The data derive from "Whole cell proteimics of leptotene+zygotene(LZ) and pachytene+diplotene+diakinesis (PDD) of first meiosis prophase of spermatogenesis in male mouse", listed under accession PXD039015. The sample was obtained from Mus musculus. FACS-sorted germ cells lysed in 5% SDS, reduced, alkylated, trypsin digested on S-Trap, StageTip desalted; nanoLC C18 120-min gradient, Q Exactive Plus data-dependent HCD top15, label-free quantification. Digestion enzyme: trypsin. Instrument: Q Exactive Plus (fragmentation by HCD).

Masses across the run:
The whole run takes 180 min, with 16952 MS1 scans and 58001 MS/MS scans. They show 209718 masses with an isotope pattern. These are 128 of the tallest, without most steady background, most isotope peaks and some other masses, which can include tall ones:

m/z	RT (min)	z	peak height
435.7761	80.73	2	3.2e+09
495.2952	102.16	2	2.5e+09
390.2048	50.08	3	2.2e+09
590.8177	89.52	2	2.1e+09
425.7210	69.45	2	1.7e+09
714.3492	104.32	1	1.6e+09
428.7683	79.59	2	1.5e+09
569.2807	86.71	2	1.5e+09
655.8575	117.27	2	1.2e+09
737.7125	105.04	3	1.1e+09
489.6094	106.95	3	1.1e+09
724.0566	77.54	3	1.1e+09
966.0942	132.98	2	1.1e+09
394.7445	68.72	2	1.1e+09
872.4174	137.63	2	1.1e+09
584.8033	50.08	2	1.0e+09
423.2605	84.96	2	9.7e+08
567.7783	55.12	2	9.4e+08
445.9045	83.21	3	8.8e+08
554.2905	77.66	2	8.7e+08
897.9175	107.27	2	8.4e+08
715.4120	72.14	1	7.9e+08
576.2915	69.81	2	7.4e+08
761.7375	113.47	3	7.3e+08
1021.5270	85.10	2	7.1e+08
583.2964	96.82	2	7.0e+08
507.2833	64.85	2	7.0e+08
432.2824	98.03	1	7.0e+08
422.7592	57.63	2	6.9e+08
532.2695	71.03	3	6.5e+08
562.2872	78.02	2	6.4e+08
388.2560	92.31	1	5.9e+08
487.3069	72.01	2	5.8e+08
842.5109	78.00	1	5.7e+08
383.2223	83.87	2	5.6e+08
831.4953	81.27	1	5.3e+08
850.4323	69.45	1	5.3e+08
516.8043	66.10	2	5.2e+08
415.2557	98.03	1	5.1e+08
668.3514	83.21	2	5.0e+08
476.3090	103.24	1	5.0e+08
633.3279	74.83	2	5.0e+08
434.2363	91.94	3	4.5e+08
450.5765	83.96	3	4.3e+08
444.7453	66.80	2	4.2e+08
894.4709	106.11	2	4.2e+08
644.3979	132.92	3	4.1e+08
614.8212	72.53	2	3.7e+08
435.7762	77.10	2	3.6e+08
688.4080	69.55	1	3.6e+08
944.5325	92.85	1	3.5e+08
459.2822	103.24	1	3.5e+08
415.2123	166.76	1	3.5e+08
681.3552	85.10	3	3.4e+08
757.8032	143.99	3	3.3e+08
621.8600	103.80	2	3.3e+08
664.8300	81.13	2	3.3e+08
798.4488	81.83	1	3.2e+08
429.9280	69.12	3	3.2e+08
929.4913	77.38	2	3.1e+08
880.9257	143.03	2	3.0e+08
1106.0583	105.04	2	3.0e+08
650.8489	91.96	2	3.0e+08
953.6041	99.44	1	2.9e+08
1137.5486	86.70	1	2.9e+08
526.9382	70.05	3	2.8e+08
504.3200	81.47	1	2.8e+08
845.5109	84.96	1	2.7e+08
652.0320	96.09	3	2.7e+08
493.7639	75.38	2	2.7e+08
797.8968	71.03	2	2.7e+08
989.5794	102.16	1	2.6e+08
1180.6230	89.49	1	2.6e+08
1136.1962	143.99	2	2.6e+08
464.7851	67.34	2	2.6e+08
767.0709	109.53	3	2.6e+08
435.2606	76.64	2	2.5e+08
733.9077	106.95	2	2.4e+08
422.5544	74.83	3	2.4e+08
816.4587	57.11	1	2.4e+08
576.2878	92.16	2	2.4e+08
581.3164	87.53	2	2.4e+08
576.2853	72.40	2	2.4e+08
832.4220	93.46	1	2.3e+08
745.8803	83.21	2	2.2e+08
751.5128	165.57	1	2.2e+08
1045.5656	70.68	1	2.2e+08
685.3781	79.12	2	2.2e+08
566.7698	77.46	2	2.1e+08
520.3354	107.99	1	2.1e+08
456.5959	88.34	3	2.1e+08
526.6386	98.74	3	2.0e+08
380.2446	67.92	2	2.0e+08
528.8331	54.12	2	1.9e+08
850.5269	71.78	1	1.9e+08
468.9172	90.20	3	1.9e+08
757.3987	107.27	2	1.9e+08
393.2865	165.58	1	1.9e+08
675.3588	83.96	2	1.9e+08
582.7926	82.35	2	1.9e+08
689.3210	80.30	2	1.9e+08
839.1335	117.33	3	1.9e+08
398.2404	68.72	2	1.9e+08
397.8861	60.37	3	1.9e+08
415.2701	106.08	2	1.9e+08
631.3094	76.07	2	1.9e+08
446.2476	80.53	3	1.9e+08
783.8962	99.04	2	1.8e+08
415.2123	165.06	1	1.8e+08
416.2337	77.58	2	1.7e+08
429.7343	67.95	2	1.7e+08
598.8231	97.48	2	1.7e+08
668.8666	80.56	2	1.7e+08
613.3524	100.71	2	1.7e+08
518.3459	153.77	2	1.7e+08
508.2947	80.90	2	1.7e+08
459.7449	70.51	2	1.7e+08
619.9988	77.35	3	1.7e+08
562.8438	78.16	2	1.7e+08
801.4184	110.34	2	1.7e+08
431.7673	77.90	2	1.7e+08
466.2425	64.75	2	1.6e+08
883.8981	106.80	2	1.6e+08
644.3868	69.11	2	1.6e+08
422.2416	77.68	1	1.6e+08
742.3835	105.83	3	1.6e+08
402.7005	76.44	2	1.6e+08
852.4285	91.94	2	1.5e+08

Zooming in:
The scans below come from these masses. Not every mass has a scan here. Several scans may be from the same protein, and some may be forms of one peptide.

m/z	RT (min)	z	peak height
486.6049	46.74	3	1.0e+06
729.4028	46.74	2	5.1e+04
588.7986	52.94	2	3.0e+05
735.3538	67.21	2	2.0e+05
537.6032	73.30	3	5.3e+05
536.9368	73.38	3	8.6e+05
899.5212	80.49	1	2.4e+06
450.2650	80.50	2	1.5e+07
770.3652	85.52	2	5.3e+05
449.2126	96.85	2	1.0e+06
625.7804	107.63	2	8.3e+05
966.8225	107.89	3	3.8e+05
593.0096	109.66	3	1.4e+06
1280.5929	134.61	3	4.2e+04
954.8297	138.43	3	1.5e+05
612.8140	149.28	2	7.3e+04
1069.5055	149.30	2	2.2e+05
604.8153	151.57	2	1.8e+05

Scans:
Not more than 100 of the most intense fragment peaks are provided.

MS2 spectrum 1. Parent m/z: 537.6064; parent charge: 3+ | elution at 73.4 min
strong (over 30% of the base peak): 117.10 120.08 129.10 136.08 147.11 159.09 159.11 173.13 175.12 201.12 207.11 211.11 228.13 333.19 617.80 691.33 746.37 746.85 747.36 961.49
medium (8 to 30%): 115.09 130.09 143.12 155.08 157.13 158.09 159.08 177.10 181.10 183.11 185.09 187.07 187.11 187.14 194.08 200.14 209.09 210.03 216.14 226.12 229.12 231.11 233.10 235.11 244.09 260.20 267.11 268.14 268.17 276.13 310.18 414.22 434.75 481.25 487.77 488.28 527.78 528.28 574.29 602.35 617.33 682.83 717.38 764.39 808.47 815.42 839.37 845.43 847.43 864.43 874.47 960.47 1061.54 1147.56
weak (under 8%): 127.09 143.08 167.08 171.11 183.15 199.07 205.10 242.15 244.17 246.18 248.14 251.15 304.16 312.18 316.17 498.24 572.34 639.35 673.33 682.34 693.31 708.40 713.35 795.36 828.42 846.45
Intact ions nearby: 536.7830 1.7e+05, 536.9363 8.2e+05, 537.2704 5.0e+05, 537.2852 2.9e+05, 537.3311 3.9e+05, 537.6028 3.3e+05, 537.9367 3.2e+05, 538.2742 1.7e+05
Peak annotations: 175.12: y1; 304.16: y2; 488.28: y4; 617.33: y5; 746.37: y6; 874.47: y7; 961.49: y8; 481.25: y8++; 1147.56: y10; 574.29: y10++; 617.80: y11++; 691.33: y12++; 228.13: b2; 158.09: y1-NH3; 682.34: y12-H2O++; 746.85: y13-NH3++; 211.11: b2-NH3; 200.14: a2; 120.08: imm. F; 682.83: y12-H2O++ 13C; 747.36: y13-NH3++ 13C
Peptide call: VQFSGESKEEALER with an M+2 precursor
Probability: 99%
From: Meiotic recombination protein REC114 (Rec114, Q9CWH4)

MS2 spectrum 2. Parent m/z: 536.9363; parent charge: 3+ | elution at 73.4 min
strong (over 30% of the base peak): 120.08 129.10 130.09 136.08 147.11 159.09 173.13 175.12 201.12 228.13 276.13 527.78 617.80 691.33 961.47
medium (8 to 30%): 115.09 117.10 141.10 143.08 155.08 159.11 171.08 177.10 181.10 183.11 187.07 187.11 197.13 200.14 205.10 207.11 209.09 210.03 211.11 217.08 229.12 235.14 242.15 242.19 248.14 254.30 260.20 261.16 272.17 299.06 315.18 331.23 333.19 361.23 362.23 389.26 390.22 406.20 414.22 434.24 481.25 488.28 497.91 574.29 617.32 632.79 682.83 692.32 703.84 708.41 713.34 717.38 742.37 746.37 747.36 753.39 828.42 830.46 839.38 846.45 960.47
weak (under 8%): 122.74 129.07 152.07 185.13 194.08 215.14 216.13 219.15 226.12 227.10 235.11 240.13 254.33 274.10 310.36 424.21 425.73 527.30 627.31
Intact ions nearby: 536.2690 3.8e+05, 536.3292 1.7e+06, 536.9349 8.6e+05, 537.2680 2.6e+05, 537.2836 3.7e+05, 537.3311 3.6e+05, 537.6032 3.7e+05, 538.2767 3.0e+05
Peak annotations: 175.12: y1; 488.28: y4; 617.32: y5; 746.37: y6; 481.25: y8++; 574.29: y10++; 617.80: y11++; 691.33: y12++; 228.13: b2; 211.11: b2-NH3; 200.14: a2; 274.10: int SGE; 120.08: imm. F
Peptide call: VQFSGESKEEALER
Probability: 99%
From: Meiotic recombination protein REC114 (Rec114, Q9CWH4)

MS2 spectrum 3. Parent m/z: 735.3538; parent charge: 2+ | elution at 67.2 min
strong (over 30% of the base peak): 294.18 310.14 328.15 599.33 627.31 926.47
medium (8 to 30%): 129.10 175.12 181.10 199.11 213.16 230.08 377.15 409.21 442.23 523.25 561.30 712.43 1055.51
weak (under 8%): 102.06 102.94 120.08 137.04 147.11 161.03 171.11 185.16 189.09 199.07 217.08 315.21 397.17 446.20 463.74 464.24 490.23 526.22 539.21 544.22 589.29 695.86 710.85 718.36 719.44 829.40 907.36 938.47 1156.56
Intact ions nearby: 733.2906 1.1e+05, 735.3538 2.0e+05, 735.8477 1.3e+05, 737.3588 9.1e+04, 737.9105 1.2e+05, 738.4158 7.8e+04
Peak annotations: 175.12: y1; 599.33: y7; 829.40: y9; 926.47: y10; 463.74: y10++; 1055.51: y11; 1156.56: y12; 627.31: y13++; 217.08: b2; 544.22: b5; 199.07: b2-H2O; 397.17: b4-H2O; 526.22: b5-H2O; 189.09: a2; 310.14: int EPT-H2O; 328.15: int EPT; 102.06: imm. E; 464.24: y10++ 13C
Peptide call: SEPTEPTEPAGAAGR
Probability: 99%
From: Uncharacterized protein (4933427D06Rik, Q8CDD1)

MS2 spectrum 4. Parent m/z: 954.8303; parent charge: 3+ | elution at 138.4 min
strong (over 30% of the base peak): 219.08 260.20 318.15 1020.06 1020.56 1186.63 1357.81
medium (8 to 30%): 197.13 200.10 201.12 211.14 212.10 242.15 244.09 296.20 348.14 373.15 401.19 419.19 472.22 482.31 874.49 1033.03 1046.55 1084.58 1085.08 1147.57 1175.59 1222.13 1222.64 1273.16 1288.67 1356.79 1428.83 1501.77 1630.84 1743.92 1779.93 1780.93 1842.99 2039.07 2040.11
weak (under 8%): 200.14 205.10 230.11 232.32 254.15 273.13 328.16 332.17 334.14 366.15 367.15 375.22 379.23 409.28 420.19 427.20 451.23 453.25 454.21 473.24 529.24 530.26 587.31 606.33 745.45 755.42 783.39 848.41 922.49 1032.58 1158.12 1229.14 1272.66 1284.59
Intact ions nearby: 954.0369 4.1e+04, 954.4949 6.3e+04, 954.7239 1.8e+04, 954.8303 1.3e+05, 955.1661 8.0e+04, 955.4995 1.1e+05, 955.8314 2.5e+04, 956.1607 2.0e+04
Peak annotations: 260.20: y2; 375.22: y3; 745.45: y6; 874.49: y7; 1046.55: y9; 1175.59: y10; 1288.67: y11; 1501.77: y13; 1630.84: y14; 1743.92: y15; 1842.99: y16; 2039.07: y18; 1020.06: y18++; 1084.58: y19++; 1158.12: y20++; 1186.63: y21++; 1222.13: y22++; 1272.66: y23++; 219.08: b2; 318.15: b3; 419.19: b4; 401.19: b4-H2O; 472.22: b5-H2O; 529.24: b6-H2O; 197.13: int PV; 201.12: int VT; 205.10: int GF; 212.10: int TAG-H2O; 230.11: int TAG; 244.09: int EN; 296.20: int PVV; 332.17: int MVT; 334.14: int GFE; 409.28: int PVVI; 473.24: int FEPV; 1020.56: y18++ 13C; 1085.08: y19++ 13C; 1273.16: y23++ 13C
Peptide call: SMVTAGFEPVVIENVLEGDELRTDLK with an M+1 precursor
Probability: 99%
From: O-phosphoseryl-tRNA(Sec) selenium transferase (Sepsecs, Q6P6M7)

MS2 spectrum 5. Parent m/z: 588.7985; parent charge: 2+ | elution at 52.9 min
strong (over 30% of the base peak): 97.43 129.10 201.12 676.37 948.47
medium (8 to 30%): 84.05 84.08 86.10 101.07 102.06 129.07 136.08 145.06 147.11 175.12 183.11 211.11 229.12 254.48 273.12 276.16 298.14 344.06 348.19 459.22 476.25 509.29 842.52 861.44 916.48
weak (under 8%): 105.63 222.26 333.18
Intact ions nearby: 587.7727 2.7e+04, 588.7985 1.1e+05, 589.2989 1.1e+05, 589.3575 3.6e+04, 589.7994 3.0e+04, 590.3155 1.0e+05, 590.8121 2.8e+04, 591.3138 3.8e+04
Peak annotations: 147.11: y1; 348.19: y3; 476.25: y4; 676.37: y6; 861.44: y8; 948.47: y9; 229.12: b2; 129.10: y1-H2O; 459.22: y4-NH3; 211.11: b2-H2O; 298.14: b3-H2O; 102.06: a1; 201.12: a2; 145.06: int SG; 273.12: int SGQ; 84.05: imm. E-H2O; 84.08: imm. K-NH3; 86.10: imm. L/I; 101.07: imm. Q
Peptide call: EVSGQSLQNSK
Probability: 99%
From: Sharpin (Sharpin, Q91WA6)

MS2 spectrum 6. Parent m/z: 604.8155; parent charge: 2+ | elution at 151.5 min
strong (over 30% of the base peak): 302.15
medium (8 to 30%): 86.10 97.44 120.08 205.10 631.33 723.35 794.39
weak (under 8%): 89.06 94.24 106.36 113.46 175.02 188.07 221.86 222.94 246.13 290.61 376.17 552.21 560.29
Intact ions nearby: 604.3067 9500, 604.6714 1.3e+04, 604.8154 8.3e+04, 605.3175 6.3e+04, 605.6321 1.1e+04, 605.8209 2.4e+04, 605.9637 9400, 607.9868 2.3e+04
Peak annotations: 205.10: y1; 302.15: y2; 560.29: b5; 631.33: b6; 794.39: b7; 376.17: int PMF; 86.10: imm. L/I; 120.08: imm. F
Peptide call: APMFLAYIPW
Probability: 99%
From: Uncharacterized protein (4933427D06Rik, Q8CDD1)

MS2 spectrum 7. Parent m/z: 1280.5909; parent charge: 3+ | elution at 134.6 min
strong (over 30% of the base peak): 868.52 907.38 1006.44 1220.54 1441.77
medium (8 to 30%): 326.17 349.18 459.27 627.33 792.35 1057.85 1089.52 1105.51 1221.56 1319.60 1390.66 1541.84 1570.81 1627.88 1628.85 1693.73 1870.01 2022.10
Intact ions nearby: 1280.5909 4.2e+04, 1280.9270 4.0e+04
Peak annotations: 349.18: y3; 792.35: y7; 907.38: y8; 1006.44: y9; 1105.51: y10; 1220.54: y11; 1319.60: y12; 1390.66: y13; 1693.73: y16; 868.52: b8; 326.17: int PLD
Peptide call: KLSSEPLLPLDEEAVDMDYGDMAVDVVDGEQESSR with an M+1 precursor
Probability: 90%
From: DDB1- and CUL4-associated factor 1 (Dcaf1, Q80TR8)

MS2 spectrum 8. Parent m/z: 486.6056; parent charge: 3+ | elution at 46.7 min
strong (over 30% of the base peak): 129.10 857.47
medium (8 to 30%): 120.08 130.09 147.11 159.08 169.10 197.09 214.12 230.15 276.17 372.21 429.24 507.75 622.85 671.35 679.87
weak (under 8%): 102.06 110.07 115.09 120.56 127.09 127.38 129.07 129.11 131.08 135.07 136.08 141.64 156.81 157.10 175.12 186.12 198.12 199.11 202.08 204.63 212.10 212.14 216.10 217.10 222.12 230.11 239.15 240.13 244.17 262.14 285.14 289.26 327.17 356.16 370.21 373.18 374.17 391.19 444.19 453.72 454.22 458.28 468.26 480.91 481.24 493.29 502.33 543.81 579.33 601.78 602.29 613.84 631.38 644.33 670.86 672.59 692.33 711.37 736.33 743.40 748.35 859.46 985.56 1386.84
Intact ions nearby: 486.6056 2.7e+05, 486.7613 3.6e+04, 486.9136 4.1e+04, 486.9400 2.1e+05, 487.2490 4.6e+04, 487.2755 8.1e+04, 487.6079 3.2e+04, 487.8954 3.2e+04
Peak annotations: 147.11: y1; 502.33: y5; 631.38: y6; 857.47: y8; 429.24: y8++; 493.29: y9++; 543.81: y10++; 579.33: y11++; 622.85: y12++; 679.87: y13++; 214.12: b2; 129.10: y1-H2O; 130.09: y1-NH3; 743.40: y7-NH3; 372.21: y7-NH3++; 613.84: y12-H2O++; 670.86: y13-H2O++; 671.35: y13-NH3++; 197.09: b2-NH3; 186.12: a2; 374.17: int NSAT; 102.06: imm. E
Peptide call: VNSATKPEEGGLKK
Probability: 99%
From: DDB1- and CUL4-associated factor 1 (Dcaf1, Q80TR8)

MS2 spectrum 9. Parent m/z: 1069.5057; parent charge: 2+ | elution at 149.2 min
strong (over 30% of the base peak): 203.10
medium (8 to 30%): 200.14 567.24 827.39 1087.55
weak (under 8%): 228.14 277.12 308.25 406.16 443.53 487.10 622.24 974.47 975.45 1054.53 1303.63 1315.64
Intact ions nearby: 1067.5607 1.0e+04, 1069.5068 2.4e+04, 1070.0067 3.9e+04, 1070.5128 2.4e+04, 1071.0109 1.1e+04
Peak annotations: 203.10: y2; 228.14: b2; 1054.53: b10; 200.14: a2; 277.12: int FE; 406.16: int FEE; 567.24: int PPGAED
Peptide call: NIPPGAEDFIFITDFEEPS
Probability: 60%
Not ruled out: other, probability 40%
From: Homeobox protein Rhox13 (Rhox13, F6YCR7), if the peptide is right

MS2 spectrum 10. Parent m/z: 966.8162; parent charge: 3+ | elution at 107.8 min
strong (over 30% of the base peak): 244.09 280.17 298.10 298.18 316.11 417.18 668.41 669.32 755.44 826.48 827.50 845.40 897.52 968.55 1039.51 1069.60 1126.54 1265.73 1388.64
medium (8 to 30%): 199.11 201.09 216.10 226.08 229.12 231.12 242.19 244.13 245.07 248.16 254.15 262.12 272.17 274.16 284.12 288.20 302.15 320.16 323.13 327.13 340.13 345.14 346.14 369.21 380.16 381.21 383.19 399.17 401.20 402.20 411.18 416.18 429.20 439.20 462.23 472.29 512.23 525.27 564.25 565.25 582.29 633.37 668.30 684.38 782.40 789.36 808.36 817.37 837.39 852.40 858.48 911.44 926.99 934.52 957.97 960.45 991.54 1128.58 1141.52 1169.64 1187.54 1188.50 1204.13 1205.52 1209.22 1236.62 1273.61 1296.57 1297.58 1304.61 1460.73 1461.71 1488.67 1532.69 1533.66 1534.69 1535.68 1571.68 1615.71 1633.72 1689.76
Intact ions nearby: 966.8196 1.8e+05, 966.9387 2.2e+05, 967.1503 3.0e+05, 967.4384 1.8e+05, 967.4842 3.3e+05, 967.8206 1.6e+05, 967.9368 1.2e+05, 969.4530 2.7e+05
Peak annotations: 272.17: y2; 472.29: y4; 668.41: y6; 755.44: y7; 826.48: y8; 897.52: y9; 968.55: y10; 1069.60: y11; 1265.73: y13; 633.37: y13++; 201.09: b2; 316.11: b3; 429.20: b4; 1633.72: b16; 817.37: b16++; 298.10: b3-H2O; 411.18: b4-H2O; 1296.57: b13-H2O; 1615.71: b16-H2O; 808.36: b16-H2O++; 401.20: a4; 244.13: int TAA; 280.17: int TPV-H2O; 298.18: int TPV; 302.15: int AFT-H2O; 320.16: int AFT; 346.14: int PM[+15.9949]T; 369.21: int PVTA; 399.17: int SHSS; 417.18: int PM[+15.9949]TA; 1297.58: b13-H2O 13C
Peptide call: EADLPM[+15.9949]TAASHSSAFTPVTAAASPVSLPR
Probability: 90%
From: DDB1- and CUL4-associated factor 1 (Dcaf1, Q80TR8)

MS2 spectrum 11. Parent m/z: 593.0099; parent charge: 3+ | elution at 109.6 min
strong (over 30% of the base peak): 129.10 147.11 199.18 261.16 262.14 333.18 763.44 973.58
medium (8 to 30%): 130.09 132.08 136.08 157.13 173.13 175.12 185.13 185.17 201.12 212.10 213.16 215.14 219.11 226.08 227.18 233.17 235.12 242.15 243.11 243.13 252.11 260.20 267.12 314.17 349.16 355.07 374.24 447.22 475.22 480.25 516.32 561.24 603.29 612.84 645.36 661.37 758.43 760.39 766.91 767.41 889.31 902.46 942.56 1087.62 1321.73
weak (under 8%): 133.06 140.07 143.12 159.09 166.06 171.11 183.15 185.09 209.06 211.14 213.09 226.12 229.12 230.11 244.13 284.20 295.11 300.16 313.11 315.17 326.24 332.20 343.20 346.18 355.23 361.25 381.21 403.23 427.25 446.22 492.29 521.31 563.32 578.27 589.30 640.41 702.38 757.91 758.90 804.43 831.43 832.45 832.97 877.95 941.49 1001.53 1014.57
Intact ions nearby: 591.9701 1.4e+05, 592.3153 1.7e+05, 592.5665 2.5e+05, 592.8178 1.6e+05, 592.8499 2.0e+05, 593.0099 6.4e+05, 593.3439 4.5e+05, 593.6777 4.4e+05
Peak annotations: 147.11: y1; 260.20: y2; 361.25: y3; 492.29: y4; 563.32: y5; 763.44: y7; 973.58: y9; 1087.62: y10; 612.84: y11++; 1321.73: y12; 661.37: y12++; 227.18: b2; 355.23: b3; 804.43: b7; 1014.57: b9; 129.10: y1-H2O; 130.09: y1-NH3; 766.91: y14-H2O++; 767.41: y14-NH3++; 199.18: a2; 343.20: int LQT; 346.18: int MTL; 349.16: int PHN; 446.22: int PHNP
Peptide call: LLQTPHNPISLAMTLK
Probability: 99%
From: O-phosphoseryl-tRNA(Sec) selenium transferase (Sepsecs, Q6P6M7)
Likely co-fragmented peptide: ALVAELADLDR, charge 2, m/z 593.33; its peaks: 175.12: y1; 185.13: b2; 284.20: b3; 403.23: y3; 589.30: y5; 702.38: y6; 831.43: y7; 902.46: y8; 1001.53: y9

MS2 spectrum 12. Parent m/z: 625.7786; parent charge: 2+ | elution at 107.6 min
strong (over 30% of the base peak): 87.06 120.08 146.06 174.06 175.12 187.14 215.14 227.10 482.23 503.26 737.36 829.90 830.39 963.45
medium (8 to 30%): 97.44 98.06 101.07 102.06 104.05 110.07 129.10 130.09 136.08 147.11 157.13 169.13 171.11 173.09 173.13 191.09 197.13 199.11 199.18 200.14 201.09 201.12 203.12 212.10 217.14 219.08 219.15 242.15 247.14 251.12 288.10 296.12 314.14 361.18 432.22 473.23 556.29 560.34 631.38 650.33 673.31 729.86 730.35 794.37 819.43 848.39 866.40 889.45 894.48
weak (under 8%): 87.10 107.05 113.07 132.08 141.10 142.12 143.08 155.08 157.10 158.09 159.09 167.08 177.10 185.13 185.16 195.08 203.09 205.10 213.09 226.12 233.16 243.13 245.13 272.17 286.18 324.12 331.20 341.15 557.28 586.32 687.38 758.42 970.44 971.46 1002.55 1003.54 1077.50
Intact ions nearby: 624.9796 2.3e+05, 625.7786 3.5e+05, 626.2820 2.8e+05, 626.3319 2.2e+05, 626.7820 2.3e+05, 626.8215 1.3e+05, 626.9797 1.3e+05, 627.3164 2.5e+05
Peak annotations: 175.12: y1; 361.18: y3; 432.22: y4; 503.26: y5; 650.33: y6; 737.36: y7; 866.40: y8; 963.45: y9; 482.23: y9++; 1077.50: y10; 174.06: b1; 288.10: b2; 158.09: y1-NH3; 848.39: y8-H2O; 473.23: y9-H2O++; 146.06: a1; 296.12: int PES-H2O; 314.14: int PES; 341.15: int NPE; 87.06: imm. N; 102.06: imm. E; 104.05: imm. M; 120.08: imm. F
Peptide call: [+42.0106]-MNPESFAAGER
Probability: 99%
From: O-phosphoseryl-tRNA(Sec) selenium transferase (Sepsecs, Q6P6M7)

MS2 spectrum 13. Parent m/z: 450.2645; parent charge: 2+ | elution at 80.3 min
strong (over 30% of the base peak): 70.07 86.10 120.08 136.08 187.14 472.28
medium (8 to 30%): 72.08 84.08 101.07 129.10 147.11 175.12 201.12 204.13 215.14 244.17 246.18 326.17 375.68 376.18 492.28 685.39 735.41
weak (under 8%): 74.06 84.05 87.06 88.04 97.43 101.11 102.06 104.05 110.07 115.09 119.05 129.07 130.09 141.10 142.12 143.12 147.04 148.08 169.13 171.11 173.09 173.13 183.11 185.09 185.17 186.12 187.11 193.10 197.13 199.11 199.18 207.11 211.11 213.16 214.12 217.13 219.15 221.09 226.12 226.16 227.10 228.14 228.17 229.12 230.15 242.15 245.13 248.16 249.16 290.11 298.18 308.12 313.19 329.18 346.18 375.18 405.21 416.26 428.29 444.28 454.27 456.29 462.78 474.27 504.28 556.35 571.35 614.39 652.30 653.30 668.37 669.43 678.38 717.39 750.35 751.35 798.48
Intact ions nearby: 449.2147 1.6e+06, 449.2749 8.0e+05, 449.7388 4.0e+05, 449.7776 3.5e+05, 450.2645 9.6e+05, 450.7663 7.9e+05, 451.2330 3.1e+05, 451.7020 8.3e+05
Peak annotations: 147.11: y1; 246.18: y2; 472.28: y4; 571.35: y5; 685.39: y6; 215.14: b2; 329.18: b3; 129.10: y1-H2O; 130.09: y1-NH3; 228.17: y2-H2O; 454.27: y4-H2O; 668.37: y6-NH3; 197.13: b2-H2O; 735.41: b7-H2O; 74.06: a1; 187.14: a2; 186.12: int NV-CO; 199.11: int PE-CO; 201.12: int EV-CO; 211.11: int EV-H2O; 214.12: int NV; 227.10: int PE; 228.14: int LN; 229.12: int EV; 326.17: int VPE; 70.07: imm. P; 72.08: imm. V; 84.05: imm. E-H2O; 84.08: imm. K-NH3; 86.10: imm. L/I; 87.06: imm. N; 101.11: imm. K; 102.06: imm. E
Peptide call: TLNVPEVK
Probability: 99%
From: Homeobox protein Rhox13 (Rhox13, F6YCR7)

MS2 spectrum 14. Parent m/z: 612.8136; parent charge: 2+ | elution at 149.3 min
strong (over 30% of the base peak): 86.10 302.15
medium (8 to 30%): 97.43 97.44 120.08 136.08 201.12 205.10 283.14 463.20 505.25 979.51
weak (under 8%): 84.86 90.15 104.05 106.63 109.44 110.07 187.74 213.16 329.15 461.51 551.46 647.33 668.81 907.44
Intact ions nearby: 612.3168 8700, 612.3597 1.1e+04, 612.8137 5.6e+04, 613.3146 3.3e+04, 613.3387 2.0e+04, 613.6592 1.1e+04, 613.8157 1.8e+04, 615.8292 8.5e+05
Compared with scan 6, this peptide measures about 16.00 Da heavier. The peaks in common include that scan's y1 and y2. Shifted by that mass: scan 6's b6 to 647.33.
Peak annotations: 205.10: y1; 302.15: y2; 463.20: b4; 647.33: b6; 505.25: int PM[+15.9949]FL; 86.10: imm. L/I; 104.05: imm. M; 120.08: imm. F; 136.08: imm. Y
Peptide call: APM[+15.9949]FLAYIPW
Probability: 90%
From: Uncharacterized protein (4933427D06Rik, Q8CDD1)

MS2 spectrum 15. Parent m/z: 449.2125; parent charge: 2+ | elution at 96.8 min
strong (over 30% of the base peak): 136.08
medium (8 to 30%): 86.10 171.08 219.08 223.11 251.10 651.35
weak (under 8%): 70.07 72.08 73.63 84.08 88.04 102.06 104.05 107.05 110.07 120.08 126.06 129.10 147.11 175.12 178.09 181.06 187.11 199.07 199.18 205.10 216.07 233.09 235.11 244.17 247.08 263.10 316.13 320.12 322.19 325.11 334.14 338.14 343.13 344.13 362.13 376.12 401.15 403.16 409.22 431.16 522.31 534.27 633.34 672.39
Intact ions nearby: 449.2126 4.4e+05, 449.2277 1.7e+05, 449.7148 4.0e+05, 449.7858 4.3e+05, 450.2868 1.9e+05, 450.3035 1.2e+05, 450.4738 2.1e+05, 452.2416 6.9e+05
Peak annotations: 175.12: y1; 322.19: y2; 409.22: y3; 522.31: y4; 651.35: y5; 247.08: b2; 376.12: b3; 633.34: y5-H2O; 88.04: a1; 219.08: a2; 86.10: imm. L/I; 102.06: imm. E; 104.05: imm. M; 120.08: imm. F
Peptide call: DMEISFR
Probability: 99%
From: DDB1- and CUL4-associated factor 1 (Dcaf1, Q80TR8)

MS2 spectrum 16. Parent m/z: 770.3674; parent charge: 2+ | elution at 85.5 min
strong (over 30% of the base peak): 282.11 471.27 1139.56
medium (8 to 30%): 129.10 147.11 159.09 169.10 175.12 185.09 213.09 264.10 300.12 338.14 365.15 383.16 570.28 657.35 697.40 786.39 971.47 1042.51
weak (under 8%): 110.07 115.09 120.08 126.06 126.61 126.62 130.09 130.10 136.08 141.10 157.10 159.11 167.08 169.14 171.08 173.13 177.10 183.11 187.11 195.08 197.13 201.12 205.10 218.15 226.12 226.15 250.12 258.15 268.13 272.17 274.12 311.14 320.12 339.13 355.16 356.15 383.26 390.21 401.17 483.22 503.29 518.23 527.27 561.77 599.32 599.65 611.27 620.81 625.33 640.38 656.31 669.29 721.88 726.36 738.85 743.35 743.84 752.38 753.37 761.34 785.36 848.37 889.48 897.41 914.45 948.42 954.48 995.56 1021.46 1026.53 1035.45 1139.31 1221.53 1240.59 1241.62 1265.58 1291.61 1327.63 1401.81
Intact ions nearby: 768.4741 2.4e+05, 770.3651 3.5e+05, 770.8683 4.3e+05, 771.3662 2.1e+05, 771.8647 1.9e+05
Peak annotations: 175.12: y1; 471.27: y4; 657.35: y5; 786.39: y6; 914.45: y7; 971.47: y8; 1042.51: y9; 1139.56: y10; 570.28: y10++; 1240.59: y11; 620.81: y11++; 1327.63: y12; 213.09: b2; 300.12: b3; 401.17: b4; 897.41: y7-NH3; 561.77: y10-NH3++; 195.08: b2-H2O; 282.11: b3-H2O; 383.16: b4-H2O; 185.09: a2; 141.10: int PA-CO; 169.10: int PA; 226.12: int PQ; 483.22: int PAGQE; 159.09: imm. W
Peptide call: DPSTPAGQEWPQAR
Probability: 99%
From: Predicted gene 8334 (Gm8334, A0ABA7IXC4)

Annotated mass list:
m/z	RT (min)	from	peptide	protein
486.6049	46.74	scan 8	VNSATKPEEGGLKK	Dcaf1
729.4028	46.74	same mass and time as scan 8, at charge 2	VNSATKPEEGGLKK	Dcaf1
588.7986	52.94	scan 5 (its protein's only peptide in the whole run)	EVSGQSLQNSK	Sharpin (rests on one peptide)
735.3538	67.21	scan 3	SEPTEPTEPAGAAGR	Uncharacterized protein (Q8CDD1)
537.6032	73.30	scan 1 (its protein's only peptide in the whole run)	VQFSGESKEEALER with an M+2 precursor	Rec114 (rests on one peptide)
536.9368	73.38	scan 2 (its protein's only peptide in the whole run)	VQFSGESKEEALER	Rec114 (rests on one peptide)
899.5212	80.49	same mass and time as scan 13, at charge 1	TLNVPEVK	Rhox13
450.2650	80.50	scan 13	TLNVPEVK	Rhox13
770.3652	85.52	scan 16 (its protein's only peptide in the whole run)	DPSTPAGQEWPQAR	Predicted gene 8334 (A0ABA7IXC4) (rests on one peptide)
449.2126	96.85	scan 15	DMEISFR	Dcaf1
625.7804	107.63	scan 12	[+42.0106]-MNPESFAAGER	Sepsecs
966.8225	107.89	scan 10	EADLPM[+15.9949]TAASHSSAFTPVTAAASPVSLPR	Dcaf1
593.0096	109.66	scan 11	LLQTPHNPISLAMTLK	Sepsecs
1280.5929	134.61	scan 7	KLSSEPLLPLDEEAVDMDYGDMAVDVVDGEQESSR with an M+1 precursor	Dcaf1
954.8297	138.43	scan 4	SMVTAGFEPVVIENVLEGDELRTDLK with an M+1 precursor	Sepsecs
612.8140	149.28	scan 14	APM[+15.9949]FLAYIPW	Uncharacterized protein (Q8CDD1)
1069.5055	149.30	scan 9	NIPPGAEDFIFITDFEEPS (uncertain)	Rhox13, if the peptide is right
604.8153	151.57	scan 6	APMFLAYIPW	Uncharacterized protein (Q8CDD1)

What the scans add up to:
- Scans 3, 6 and 14: 2 peptides of Uncharacterized protein (4933427D06Rik, Q8CDD1). These scans cover residues 60-74 and 194-203 of its 203 residues.
- Scans 4, 11 and 12: 3 peptides of O-phosphoseryl-tRNA(Sec) selenium transferase (Sepsecs, Q6P6M7). These scans cover residues 1-11, 178-203 and 363-378 of its 504 residues.
- Scans 7, 8, 10 and 15: 4 peptides of DDB1- and CUL4-associated factor 1 (Dcaf1, Q80TR8). These scans cover residues 200-241, 252-265 and 872-900 of its 1506 residues.